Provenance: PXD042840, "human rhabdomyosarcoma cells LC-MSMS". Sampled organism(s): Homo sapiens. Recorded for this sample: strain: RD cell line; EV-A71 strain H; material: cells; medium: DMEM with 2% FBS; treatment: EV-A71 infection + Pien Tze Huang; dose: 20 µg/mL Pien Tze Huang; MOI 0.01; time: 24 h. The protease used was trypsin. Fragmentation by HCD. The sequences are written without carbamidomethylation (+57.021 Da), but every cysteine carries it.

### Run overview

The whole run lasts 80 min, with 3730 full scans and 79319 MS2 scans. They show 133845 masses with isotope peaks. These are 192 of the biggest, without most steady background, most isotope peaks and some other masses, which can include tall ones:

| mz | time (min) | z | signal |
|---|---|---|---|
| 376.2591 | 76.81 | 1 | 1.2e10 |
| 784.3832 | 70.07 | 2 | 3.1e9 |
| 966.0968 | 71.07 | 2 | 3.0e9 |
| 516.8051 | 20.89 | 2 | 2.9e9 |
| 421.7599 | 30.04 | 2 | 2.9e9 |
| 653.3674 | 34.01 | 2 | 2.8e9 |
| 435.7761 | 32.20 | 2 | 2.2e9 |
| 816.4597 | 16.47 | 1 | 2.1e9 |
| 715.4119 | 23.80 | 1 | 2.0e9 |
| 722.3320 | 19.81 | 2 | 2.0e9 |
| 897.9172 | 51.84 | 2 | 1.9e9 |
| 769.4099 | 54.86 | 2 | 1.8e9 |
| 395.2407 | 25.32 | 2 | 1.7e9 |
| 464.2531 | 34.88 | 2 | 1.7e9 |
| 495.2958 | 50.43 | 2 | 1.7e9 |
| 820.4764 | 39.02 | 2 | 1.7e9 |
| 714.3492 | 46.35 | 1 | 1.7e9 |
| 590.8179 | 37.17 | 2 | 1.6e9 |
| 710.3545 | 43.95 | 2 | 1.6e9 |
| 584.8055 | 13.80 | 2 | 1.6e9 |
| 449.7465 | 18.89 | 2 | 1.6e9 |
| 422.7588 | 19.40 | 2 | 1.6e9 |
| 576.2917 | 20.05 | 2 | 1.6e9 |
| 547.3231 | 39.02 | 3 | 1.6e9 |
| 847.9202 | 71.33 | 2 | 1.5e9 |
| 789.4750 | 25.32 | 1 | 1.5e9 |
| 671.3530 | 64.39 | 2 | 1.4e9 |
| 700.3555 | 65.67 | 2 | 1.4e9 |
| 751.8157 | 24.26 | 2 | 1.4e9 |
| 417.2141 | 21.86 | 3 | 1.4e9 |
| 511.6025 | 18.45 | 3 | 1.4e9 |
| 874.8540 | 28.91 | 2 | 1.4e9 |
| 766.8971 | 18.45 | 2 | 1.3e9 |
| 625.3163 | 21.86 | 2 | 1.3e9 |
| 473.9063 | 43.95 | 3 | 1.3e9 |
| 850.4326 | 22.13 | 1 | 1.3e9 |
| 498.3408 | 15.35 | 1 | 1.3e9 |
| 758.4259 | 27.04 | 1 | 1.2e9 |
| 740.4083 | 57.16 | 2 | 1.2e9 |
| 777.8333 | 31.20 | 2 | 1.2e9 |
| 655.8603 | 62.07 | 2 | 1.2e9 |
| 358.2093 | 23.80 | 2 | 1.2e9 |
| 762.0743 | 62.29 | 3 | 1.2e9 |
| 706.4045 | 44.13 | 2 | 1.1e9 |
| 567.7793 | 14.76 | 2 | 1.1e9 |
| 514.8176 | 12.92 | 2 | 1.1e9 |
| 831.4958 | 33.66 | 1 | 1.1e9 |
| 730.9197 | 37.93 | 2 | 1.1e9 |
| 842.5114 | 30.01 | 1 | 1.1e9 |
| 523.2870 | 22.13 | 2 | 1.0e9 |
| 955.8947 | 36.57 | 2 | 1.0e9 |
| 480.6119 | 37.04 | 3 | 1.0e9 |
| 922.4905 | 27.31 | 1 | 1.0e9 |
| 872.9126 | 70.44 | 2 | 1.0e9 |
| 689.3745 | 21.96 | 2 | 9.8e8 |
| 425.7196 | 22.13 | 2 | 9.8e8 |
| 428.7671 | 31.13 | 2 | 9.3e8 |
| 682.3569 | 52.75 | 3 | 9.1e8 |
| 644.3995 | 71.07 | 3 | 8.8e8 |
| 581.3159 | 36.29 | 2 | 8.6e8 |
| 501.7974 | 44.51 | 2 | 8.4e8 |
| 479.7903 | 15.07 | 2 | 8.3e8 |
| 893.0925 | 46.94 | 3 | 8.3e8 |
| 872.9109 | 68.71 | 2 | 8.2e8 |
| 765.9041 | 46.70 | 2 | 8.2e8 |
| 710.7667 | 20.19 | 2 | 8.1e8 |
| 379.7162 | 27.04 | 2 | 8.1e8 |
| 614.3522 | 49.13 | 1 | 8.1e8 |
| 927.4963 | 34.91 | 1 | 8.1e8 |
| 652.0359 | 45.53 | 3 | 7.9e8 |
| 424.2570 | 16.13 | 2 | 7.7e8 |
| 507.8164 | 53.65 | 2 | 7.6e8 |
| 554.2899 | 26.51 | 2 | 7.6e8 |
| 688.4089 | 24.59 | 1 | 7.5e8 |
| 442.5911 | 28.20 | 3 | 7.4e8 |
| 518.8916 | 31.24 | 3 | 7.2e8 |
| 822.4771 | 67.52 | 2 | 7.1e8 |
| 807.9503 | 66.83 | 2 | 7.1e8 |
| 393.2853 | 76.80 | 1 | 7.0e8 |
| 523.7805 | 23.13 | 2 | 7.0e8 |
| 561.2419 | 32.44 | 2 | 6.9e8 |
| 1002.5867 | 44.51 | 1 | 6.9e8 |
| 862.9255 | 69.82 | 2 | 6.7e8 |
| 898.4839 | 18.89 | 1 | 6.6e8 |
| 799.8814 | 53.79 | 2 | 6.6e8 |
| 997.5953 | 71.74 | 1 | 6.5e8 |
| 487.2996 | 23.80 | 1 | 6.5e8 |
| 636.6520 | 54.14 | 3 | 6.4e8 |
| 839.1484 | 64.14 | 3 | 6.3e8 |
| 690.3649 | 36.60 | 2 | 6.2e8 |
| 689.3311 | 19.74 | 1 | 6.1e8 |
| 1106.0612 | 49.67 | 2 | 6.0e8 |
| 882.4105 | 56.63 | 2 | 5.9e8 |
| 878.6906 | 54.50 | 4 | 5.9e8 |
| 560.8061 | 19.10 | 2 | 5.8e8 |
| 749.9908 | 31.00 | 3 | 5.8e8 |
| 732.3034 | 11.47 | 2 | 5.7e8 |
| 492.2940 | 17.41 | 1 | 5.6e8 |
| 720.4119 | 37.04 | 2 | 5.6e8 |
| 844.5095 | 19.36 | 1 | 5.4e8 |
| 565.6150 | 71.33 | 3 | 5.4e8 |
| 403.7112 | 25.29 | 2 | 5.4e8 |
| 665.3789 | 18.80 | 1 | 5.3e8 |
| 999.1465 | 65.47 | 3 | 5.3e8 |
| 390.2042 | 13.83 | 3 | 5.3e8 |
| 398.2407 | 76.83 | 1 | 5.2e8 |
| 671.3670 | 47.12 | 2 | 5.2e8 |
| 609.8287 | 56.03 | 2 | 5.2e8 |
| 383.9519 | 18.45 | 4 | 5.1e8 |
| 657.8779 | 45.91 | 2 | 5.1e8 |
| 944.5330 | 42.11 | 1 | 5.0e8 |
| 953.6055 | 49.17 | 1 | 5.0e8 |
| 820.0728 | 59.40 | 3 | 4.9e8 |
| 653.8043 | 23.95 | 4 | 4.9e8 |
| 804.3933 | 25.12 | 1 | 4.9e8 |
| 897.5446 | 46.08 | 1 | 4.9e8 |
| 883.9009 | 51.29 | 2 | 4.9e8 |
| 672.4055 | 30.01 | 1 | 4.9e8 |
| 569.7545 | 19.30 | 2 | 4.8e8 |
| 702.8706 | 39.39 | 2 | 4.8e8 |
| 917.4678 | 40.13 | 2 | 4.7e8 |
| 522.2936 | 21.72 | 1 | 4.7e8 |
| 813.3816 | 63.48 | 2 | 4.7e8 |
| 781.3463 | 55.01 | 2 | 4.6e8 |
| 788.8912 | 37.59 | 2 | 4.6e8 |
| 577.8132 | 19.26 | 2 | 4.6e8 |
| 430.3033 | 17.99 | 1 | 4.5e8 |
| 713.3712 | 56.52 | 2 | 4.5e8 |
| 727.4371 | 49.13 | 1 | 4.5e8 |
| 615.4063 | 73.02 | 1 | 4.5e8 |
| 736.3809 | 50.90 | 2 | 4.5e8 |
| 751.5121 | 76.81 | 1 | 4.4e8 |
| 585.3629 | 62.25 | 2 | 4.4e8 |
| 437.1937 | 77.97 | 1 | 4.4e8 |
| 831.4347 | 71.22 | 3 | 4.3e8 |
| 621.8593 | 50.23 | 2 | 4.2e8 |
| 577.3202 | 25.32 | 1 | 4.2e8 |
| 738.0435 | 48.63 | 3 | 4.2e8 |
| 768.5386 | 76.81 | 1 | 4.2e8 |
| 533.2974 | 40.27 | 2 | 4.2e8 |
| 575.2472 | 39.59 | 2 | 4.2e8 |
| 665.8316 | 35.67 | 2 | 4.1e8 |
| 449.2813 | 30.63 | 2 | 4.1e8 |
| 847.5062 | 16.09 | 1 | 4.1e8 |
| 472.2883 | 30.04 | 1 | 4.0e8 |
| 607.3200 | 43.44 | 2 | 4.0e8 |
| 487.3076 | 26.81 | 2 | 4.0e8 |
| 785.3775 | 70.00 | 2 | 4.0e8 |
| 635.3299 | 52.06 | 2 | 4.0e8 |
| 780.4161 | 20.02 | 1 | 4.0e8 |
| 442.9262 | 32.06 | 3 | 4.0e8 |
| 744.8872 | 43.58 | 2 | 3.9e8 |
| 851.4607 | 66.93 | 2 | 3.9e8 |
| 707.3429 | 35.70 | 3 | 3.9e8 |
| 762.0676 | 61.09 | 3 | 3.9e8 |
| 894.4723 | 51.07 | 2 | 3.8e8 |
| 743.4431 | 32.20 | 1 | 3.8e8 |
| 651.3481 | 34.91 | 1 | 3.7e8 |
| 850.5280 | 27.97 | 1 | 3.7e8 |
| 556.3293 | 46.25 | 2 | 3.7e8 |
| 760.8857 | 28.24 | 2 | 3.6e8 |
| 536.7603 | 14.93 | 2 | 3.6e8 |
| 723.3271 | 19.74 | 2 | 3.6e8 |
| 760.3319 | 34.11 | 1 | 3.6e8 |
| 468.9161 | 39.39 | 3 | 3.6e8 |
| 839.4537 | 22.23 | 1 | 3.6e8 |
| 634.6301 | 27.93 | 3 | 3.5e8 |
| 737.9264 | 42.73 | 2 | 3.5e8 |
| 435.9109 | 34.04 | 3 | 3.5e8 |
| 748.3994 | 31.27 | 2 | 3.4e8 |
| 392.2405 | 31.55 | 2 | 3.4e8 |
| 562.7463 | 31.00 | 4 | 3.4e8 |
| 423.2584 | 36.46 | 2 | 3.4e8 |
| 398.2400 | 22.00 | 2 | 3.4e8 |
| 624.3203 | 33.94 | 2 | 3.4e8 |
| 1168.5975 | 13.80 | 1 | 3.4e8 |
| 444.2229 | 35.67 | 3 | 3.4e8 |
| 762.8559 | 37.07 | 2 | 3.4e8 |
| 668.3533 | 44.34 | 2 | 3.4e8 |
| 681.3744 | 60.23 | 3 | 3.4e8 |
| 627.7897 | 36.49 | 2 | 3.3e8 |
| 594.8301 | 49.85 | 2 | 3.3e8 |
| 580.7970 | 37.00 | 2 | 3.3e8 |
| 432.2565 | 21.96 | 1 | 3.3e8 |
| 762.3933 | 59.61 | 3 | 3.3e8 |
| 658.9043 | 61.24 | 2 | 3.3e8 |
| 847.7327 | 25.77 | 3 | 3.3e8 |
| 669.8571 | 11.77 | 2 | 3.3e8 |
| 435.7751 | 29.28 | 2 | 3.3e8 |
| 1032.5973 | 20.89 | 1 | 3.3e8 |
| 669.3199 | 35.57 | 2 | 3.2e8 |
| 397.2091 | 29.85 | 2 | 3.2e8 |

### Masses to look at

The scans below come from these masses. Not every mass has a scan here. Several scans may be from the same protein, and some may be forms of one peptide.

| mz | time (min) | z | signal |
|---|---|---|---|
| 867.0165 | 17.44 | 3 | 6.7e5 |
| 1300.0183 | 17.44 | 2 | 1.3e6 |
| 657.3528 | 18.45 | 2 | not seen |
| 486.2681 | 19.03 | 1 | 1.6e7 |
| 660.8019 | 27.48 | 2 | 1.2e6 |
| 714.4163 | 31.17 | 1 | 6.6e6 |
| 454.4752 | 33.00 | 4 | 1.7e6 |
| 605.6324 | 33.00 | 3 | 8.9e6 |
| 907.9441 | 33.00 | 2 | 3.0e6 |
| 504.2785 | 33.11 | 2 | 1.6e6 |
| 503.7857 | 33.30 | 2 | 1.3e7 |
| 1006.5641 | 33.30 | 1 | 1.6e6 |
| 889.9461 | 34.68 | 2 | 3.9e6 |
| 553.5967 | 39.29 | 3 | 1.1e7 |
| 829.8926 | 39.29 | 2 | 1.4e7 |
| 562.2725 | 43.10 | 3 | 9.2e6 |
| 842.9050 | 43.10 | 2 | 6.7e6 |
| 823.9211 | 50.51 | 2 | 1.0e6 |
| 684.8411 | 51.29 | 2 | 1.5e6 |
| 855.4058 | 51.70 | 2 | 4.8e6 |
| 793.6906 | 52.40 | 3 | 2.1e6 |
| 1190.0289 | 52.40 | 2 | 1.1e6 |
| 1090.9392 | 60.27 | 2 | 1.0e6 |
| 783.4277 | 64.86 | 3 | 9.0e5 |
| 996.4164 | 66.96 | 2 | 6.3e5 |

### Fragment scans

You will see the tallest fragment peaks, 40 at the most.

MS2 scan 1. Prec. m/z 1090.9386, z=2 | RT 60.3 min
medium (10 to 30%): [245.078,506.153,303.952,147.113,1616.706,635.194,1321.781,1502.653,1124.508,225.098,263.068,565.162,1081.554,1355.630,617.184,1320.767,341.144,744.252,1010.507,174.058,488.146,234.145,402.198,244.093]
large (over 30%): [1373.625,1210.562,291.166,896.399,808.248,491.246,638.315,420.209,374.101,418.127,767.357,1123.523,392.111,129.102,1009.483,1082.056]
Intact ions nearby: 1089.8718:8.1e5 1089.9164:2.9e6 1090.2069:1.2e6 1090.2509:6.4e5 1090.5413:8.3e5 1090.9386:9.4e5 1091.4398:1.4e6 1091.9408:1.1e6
Suggested sequence: (+42.01)-MEDM(+15.99)NEYSNIEEFAEGSK
How sure: 99%
Ions assigned:
147.113  y1+
234.145  y2+
291.166  y3+
420.209  y4+
491.246  y5+
638.315  y6+
767.357  y7+
896.399  y8+
1009.483  y9+
1123.523  y10+
1210.562  y11+
1373.625  y12+
1502.653  y13+
1616.706  y14+
174.058  b1+
418.127  b3+
565.162  b4+
808.248  b6+
129.102  y1-H2O+
402.198  y4-H2O+
744.252  b6-CH4SO+
244.093  int NE
245.078  int ED
263.068  int DM(+15.99)
374.101  int EDM(+15.99)-H2O
392.111  int EDM(+15.99)
506.153  int EDM(+15.99)N

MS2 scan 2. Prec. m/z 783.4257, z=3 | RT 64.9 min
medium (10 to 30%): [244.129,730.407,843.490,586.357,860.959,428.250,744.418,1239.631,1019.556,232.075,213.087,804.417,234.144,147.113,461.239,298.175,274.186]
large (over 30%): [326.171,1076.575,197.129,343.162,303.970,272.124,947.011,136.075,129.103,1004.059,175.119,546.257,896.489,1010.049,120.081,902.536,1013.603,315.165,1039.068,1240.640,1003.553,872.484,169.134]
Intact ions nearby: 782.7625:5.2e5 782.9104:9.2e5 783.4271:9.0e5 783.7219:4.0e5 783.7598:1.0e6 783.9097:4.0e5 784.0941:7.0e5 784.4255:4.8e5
Suggested sequence: N(+0.98)GVALTALDQDHVAVLGSPLAASK
How sure: 95%
Ions assigned:
147.113  y1+
234.144  y2+
586.357  y6+
730.407  y8+
843.490  y9+
1013.603  y11+
804.417  y16++
860.959  y17++
896.489  y18++
947.011  y19++
1003.553  y20++
1039.068  y21++
272.124  b3+
343.162  b4+
129.103  y1-H2O+
244.129  a3+
315.165  a4+
298.175  int SPL
1004.059  y20++ 13C

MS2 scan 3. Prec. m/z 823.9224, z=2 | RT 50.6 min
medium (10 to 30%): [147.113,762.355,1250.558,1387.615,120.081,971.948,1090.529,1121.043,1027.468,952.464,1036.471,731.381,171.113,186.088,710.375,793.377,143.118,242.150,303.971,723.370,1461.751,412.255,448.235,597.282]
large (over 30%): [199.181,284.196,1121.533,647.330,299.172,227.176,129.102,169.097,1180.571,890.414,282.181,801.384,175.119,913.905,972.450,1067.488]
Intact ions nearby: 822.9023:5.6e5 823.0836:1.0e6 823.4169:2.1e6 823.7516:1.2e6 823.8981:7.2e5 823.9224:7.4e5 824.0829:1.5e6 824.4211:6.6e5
Suggested sequence: GQPAIIDGELYN(+0.98)EVK
How sure: 75%
Other contenders: something unlisted, probability 25%
Ions assigned:
147.113  y1+
952.464  y8+
1067.488  y9+
1180.571  y10+
647.330  y11++
1461.751  y13+
731.381  y13++
186.088  b2+
129.102  y1-H2O+

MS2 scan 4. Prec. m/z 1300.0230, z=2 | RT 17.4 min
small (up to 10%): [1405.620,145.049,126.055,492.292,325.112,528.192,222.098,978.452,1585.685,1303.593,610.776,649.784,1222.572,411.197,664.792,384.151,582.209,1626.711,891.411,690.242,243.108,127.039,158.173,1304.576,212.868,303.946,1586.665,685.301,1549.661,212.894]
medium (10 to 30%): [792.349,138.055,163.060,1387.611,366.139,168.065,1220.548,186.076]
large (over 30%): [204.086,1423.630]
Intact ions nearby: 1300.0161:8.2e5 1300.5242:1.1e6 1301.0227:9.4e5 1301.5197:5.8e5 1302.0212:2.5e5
Suggested sequence: N(+1378.48)QSVPLSCCR
How sure: 90%
Ions assigned:
582.209  y4+
792.349  y6+
891.411  y7+
978.452  y8+
243.108  b2+
411.197  b4-H2O+
138.055  ox HexNAc fragment
168.065  ox HexNAc-2H2O
186.076  ox HexNAc-H2O
204.086  ox HexNAc
366.139  ox HexHexNAc
528.192  ox Hex2HexNAc
610.776  Y0++
1220.548  Y0+
1423.630  Y1+
1626.711  Y2+

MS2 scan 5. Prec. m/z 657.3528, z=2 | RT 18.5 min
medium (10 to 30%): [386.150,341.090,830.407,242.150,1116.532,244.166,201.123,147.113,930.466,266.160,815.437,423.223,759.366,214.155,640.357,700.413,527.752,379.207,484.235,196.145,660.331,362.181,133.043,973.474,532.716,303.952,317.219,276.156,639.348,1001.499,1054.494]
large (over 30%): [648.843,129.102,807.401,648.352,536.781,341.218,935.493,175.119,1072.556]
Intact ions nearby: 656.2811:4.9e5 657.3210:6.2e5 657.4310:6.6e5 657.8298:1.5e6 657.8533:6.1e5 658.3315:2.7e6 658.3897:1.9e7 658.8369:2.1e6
Suggested sequence: QIHKFEELNR
How sure: 99%
Ions assigned:
175.119  y1+
660.331  y5+
807.401  y6+
935.493  y7+
1072.556  y8+
536.781  y8++
242.150  b2+
379.207  b3+
362.181  b3-NH3+
214.155  a2+
648.352  precursor-H2O++
648.843  precursor-NH3++
266.160  int HK

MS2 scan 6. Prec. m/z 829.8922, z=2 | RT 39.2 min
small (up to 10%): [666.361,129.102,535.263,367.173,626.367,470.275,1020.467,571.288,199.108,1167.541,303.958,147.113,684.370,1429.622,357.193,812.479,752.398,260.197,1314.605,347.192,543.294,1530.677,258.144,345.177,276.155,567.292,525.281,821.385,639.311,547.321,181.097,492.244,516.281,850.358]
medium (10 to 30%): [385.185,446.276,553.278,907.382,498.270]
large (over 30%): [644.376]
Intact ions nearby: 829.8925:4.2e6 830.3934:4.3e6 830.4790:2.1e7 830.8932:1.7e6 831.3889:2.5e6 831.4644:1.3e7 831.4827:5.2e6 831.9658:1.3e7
Suggested sequence: KTDFFIGGEEGMAEK
How sure: 99%
Ions assigned:
147.113  y1+
276.155  y2+
347.192  y3+
850.358  y8+
907.382  y9+
1020.467  y10+
1167.541  y11+
1314.605  y12+
1429.622  y13+
1530.677  y14+
345.177  b3+
492.244  b4+
639.311  b5+
752.398  b6+
129.102  y1-H2O+
258.144  y2-H2O+
821.385  precursor-NH3++

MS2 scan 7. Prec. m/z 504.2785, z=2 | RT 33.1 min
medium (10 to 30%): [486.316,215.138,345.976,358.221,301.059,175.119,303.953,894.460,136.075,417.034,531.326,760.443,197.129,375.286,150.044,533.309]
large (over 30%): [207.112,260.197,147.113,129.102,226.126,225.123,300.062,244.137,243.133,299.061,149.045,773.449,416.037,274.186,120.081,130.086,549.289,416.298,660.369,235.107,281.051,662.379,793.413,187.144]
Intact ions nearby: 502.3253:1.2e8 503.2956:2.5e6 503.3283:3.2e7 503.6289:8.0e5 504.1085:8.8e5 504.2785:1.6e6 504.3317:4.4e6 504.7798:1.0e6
Suggested sequence: LTMLN(+0.98)TVSK
How sure: 90%
Ions assigned:
147.113  y1+
549.289  y5+
662.379  y6+
793.413  y7+
894.460  y8+
215.138  b2+
129.102  y1-H2O+
130.086  y1-NH3+
197.129  b2-H2O+
187.144  a2+
Likely also present: SFLEDIRK/2 at m/z 504.28, with b2+ 235.107, y3+ 416.298, y4+ 531.326, y5+ 660.369, y6+ 773.449

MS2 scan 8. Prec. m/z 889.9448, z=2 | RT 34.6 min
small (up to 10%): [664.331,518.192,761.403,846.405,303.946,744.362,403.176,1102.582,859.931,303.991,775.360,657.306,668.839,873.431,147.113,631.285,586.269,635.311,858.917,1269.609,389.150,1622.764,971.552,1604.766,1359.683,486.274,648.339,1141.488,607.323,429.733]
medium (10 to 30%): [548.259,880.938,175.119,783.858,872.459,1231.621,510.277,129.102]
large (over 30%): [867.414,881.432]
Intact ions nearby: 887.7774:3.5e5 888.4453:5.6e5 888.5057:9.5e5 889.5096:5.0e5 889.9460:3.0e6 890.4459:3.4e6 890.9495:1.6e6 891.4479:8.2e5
Suggested sequence: R(+28.03)GGPGGPPGPLMEQMGGR
How sure: 65%
Other contenders: something unlisted, probability 35%
Ions assigned:
175.119  y1+
548.259  y5+
1269.609  y12+
635.311  y12++
510.277  b6+
607.323  b7+
761.403  b9+
429.733  b10++
971.552  b11+
486.274  b11++
1102.582  b12+
1231.621  b13+
1359.683  b14+
1604.766  b17+
403.176  y4-NH3+
880.938  precursor-H2O++
881.432  precursor-NH3++
389.150  int MEQ

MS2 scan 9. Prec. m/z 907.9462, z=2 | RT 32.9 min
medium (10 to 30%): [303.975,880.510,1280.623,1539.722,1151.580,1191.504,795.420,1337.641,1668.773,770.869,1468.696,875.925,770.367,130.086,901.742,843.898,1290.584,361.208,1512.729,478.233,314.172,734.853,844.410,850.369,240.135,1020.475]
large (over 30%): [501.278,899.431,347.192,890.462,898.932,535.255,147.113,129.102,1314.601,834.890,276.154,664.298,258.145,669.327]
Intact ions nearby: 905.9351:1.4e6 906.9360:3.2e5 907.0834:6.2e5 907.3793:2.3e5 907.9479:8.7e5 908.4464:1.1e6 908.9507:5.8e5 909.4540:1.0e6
Relative to scan 6, the neutral mass is about 156.11 Da heavier. The peaks in common include that scan's y1+, y2+, y3+, y8+, y10+ and y12+. Shifted by that mass: scan 6's b3+ to 501.278 (b4+ here), b5+ to 795.420 (b6+ here).
Suggested sequence: RKTDFFIGGEEGMAEK
How sure: 99%
Ions assigned:
147.113  y1+
276.154  y2+
347.192  y3+
478.233  y4+
535.255  y5+
664.298  y6+
850.369  y8+
1020.475  y10+
1314.601  y12+
501.278  b4+
795.420  b6+
1151.580  b10+
1280.623  b11+
1337.641  b12+
669.327  b12++
1468.696  b13+
734.853  b13++
1539.722  b14+
770.367  b14++
1668.773  b15+
834.890  b15++
129.102  y1-H2O+
130.086  y1-NH3+
258.145  y2-H2O+
898.932  precursor-H2O++
899.431  precursor-NH3++
770.869  b14++ 13C

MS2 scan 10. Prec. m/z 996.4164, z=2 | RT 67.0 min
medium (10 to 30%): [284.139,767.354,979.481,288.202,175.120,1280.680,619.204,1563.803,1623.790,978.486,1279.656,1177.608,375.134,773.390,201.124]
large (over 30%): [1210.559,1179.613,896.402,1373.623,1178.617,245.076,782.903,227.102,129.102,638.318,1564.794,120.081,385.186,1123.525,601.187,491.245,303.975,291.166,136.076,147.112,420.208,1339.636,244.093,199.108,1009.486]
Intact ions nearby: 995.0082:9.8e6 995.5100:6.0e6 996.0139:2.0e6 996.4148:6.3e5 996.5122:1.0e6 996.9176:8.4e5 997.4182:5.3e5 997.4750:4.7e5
Against scan 1, the neutral mass is about 189.04 Da lighter. The peaks in common include that scan's y5+, y6+, y7+, y8+, y9+, y10+, y11+ and y12+. Shifted by that mass: that scan's b6+ to 619.204 (b5+ here).
Suggested sequence: EDMNEYSNIEEFAEGSK
How sure: 99%
Ions assigned:
147.112  y1+
291.166  y3+
420.208  y4+
491.245  y5+
638.318  y6+
767.354  y7+
896.402  y8+
1009.486  y9+
1123.525  y10+
1210.559  y11+
1373.623  y12+
245.076  b2+
619.204  b5+
129.102  y1-H2O+
601.187  b5-H2O+
244.093  int NE
375.134  int MNE
120.081  imm. F
136.076  imm. Y

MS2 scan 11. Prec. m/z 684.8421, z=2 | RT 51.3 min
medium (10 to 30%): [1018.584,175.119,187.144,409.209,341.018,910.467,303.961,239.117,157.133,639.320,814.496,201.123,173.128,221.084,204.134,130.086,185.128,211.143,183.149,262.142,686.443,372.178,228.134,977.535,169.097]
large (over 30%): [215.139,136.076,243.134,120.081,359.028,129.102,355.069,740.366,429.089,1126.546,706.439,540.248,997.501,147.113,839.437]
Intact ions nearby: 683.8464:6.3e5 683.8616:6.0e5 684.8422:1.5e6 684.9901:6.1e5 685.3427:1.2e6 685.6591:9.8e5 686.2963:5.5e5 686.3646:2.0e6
Suggested sequence: LEESAVTVMFDK
How sure: 99%
Ions assigned:
147.113  y1+
262.142  y2+
409.209  y3+
540.248  y4+
639.320  y5+
740.366  y6+
839.437  y7+
910.467  y8+
997.501  y9+
1126.546  y10+
243.134  b2+
372.178  b3+
129.102  y1-H2O+
130.086  y1-NH3+
215.139  a2+
173.128  int VT-CO
201.123  int VT
120.081  imm. F

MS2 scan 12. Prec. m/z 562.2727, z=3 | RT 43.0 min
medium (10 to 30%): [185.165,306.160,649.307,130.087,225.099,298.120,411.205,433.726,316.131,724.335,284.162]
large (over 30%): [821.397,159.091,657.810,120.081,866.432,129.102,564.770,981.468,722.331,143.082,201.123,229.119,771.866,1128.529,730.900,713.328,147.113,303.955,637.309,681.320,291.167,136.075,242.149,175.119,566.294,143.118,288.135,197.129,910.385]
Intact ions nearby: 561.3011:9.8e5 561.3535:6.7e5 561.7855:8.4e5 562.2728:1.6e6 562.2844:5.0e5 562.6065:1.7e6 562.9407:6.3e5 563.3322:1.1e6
Suggested sequence: AAVEWFDGKDFQGSK
How sure: 99%
Ions assigned:
147.113  y1+
291.167  y3+
566.294  y5+
681.320  y6+
866.432  y8+
433.726  y8++
981.468  y9+
1128.529  y10+
564.770  y10++
657.810  y11++
722.331  y12++
771.866  y13++
143.082  b2+
242.149  b3+
129.102  y1-H2O+
130.087  y1-NH3+
713.328  y12-H2O++
201.123  int VE-CO
229.119  int VE
288.135  int EW-CO
298.120  int EW-H2O
316.131  int EW
120.081  imm. F
159.091  imm. W

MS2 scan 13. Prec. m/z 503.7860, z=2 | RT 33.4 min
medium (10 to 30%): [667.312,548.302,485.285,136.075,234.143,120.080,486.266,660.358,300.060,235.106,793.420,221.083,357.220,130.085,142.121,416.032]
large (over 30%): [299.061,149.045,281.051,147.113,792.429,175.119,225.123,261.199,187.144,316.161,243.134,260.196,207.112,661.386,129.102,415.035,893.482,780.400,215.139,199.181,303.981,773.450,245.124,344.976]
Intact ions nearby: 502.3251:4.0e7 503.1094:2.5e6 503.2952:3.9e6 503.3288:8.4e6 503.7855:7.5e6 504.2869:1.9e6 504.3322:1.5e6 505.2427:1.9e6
Against scan 7, this peptide measures about 0.99 Da lighter. The peaks in common include that scan's b2+ and y1+. Moved by the same mass: that scan's y5+ to 548.302, y6+ to 661.386, y7+ to 792.429, y8+ to 893.482.
Suggested sequence: LTMLNTVSK
How sure: 99%
Ions assigned:
147.113  y1+
234.143  y2+
548.302  y5+
661.386  y6+
792.429  y7+
893.482  y8+
215.139  b2+
129.102  y1-H2O+
130.085  y1-NH3+
187.144  a2+

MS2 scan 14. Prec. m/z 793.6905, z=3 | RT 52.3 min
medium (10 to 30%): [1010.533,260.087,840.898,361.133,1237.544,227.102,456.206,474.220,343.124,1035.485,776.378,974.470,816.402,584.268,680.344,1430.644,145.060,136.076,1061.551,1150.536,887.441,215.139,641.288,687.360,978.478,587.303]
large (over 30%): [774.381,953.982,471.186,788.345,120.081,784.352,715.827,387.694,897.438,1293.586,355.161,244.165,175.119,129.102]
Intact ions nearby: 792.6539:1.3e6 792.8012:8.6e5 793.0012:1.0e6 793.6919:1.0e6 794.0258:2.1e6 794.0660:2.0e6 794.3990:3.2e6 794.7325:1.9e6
Suggested sequence: EPFDLGEPEQSN(+0.98)GGFPCTTAPK
How sure: 90%
Ions assigned:
244.165  y2+
774.381  y7+
387.694  y7++
978.478  y9+
1035.485  y10+
1237.544  y12+
227.102  b2+
788.345  b7+
129.102  y1-H2O+
471.186  b4-H2O+
584.268  b5-H2O+
641.288  b6-H2O+
260.087  int SN(+0.98)G
355.161  int PEQ
120.081  imm. F

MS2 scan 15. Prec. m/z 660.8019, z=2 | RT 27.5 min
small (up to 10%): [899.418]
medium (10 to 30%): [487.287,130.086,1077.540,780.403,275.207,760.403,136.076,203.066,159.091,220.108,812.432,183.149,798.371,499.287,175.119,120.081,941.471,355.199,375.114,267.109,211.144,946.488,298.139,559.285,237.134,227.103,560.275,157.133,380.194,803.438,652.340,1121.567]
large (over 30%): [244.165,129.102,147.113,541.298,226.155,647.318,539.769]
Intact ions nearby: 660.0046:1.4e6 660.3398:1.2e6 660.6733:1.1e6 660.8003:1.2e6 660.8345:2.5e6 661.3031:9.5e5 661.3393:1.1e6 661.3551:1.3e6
Suggested sequence: SDGDWICPDKK
How sure: 99%
Ions assigned:
147.113  y1+
275.207  y2+
487.287  y4+
647.318  y5+
760.403  y6+
946.488  y7+
203.066  b2+
375.114  b4+
129.102  y1-H2O+
130.086  y1-NH3+
159.091  imm. W

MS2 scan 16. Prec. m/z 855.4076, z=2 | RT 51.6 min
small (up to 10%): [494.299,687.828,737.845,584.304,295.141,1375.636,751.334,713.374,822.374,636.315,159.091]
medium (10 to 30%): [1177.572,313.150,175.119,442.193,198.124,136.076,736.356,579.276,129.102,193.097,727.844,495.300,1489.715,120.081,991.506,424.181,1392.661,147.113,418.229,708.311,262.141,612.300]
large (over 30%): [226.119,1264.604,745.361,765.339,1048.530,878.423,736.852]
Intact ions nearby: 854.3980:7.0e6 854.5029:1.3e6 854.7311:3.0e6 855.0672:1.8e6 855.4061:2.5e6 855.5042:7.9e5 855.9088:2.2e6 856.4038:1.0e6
Suggested sequence: GYPQSEGLLGECMIR
How sure: 99%
Ions assigned:
175.119  y1+
579.276  y4+
708.311  y5+
765.339  y6+
878.423  y7+
991.506  y8+
1048.530  y9+
1177.572  y10+
1264.604  y11+
1392.661  y12+
1489.715  y13+
745.361  y13++
1375.636  y12-NH3+
687.828  y12-H2O++
736.356  y13-H2O++
736.852  y13-NH3++
193.097  a2+
198.124  int PQ-CO
226.119  int PQ
295.141  int PQS-H2O
313.150  int PQS
442.193  int PQSE
612.300  int PQSEGL
136.076  imm. Y

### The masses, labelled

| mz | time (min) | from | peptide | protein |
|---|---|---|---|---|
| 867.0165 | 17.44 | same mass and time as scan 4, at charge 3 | N(+1378.48)QSVPLSCCR | TSPAN3 |
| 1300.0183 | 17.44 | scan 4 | N(+1378.48)QSVPLSCCR | TSPAN3 |
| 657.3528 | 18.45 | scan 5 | QIHKFEELNR | EIF3L |
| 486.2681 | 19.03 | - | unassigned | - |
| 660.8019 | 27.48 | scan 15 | SDGDWICPDKK | ZRANB2 |
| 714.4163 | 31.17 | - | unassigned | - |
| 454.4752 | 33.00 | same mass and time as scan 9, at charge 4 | RKTDFFIGGEEGMAEK | NUDC |
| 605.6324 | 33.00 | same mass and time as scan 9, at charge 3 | RKTDFFIGGEEGMAEK | NUDC |
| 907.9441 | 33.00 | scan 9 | RKTDFFIGGEEGMAEK | NUDC |
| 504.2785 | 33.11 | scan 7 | LTMLN(+0.98)TVSK | SH3GL1 |
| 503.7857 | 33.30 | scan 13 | LTMLNTVSK | SH3GL1 |
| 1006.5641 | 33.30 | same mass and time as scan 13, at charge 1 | LTMLNTVSK | SH3GL1 |
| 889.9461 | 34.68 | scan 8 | R(+28.03)GGPGGPPGPLMEQMGGR (uncertain) | EWSR1, if the peptide is right |
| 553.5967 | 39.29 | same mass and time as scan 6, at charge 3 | KTDFFIGGEEGMAEK | NUDC |
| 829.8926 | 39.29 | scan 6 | KTDFFIGGEEGMAEK | NUDC |
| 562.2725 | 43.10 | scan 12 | AAVEWFDGKDFQGSK | EWSR1 |
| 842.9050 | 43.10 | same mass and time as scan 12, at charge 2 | AAVEWFDGKDFQGSK | EWSR1 |
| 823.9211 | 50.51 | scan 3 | GQPAIIDGELYN(+0.98)EVK (uncertain) | NUDC, if the peptide is right |
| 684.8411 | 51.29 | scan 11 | LEESAVTVMFDK | MAT2B |
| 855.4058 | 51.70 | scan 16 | GYPQSEGLLGECMIR | SH3GL1 |
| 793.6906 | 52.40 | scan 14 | EPFDLGEPEQSN(+0.98)GGFPCTTAPK | SH3GL1 |
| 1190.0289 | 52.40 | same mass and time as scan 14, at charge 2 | EPFDLGEPEQSN(+0.98)GGFPCTTAPK | SH3GL1 |
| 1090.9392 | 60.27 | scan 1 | (+42.01)-MEDM(+15.99)NEYSNIEEFAEGSK | HNRNPDL |
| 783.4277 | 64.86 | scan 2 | N(+0.98)GVALTALDQDHVAVLGSPLAASK | NOL11 |
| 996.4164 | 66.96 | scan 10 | EDMNEYSNIEEFAEGSK | HNRNPDL |

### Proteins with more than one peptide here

- Scans 1 and 10: 2 peptides of Heterogeneous nuclear ribonucleoprotein D-like (HNRNPDL, O14979). These scans cover residues 120-137 of its 420 residues.
- Scans 6 and 9: 2 peptides of Nuclear migration protein nudC (NUDC, Q9Y266). These scans cover residues 38-53 of its 331 residues. Scan 3 may belong here too.
- Scans 7, 13, 14 and 16: 3 peptides of Endophilin-A2 (SH3GL1, Q99961). These scans cover residues 68-76, 85-99 and 261-282 of its 368 residues.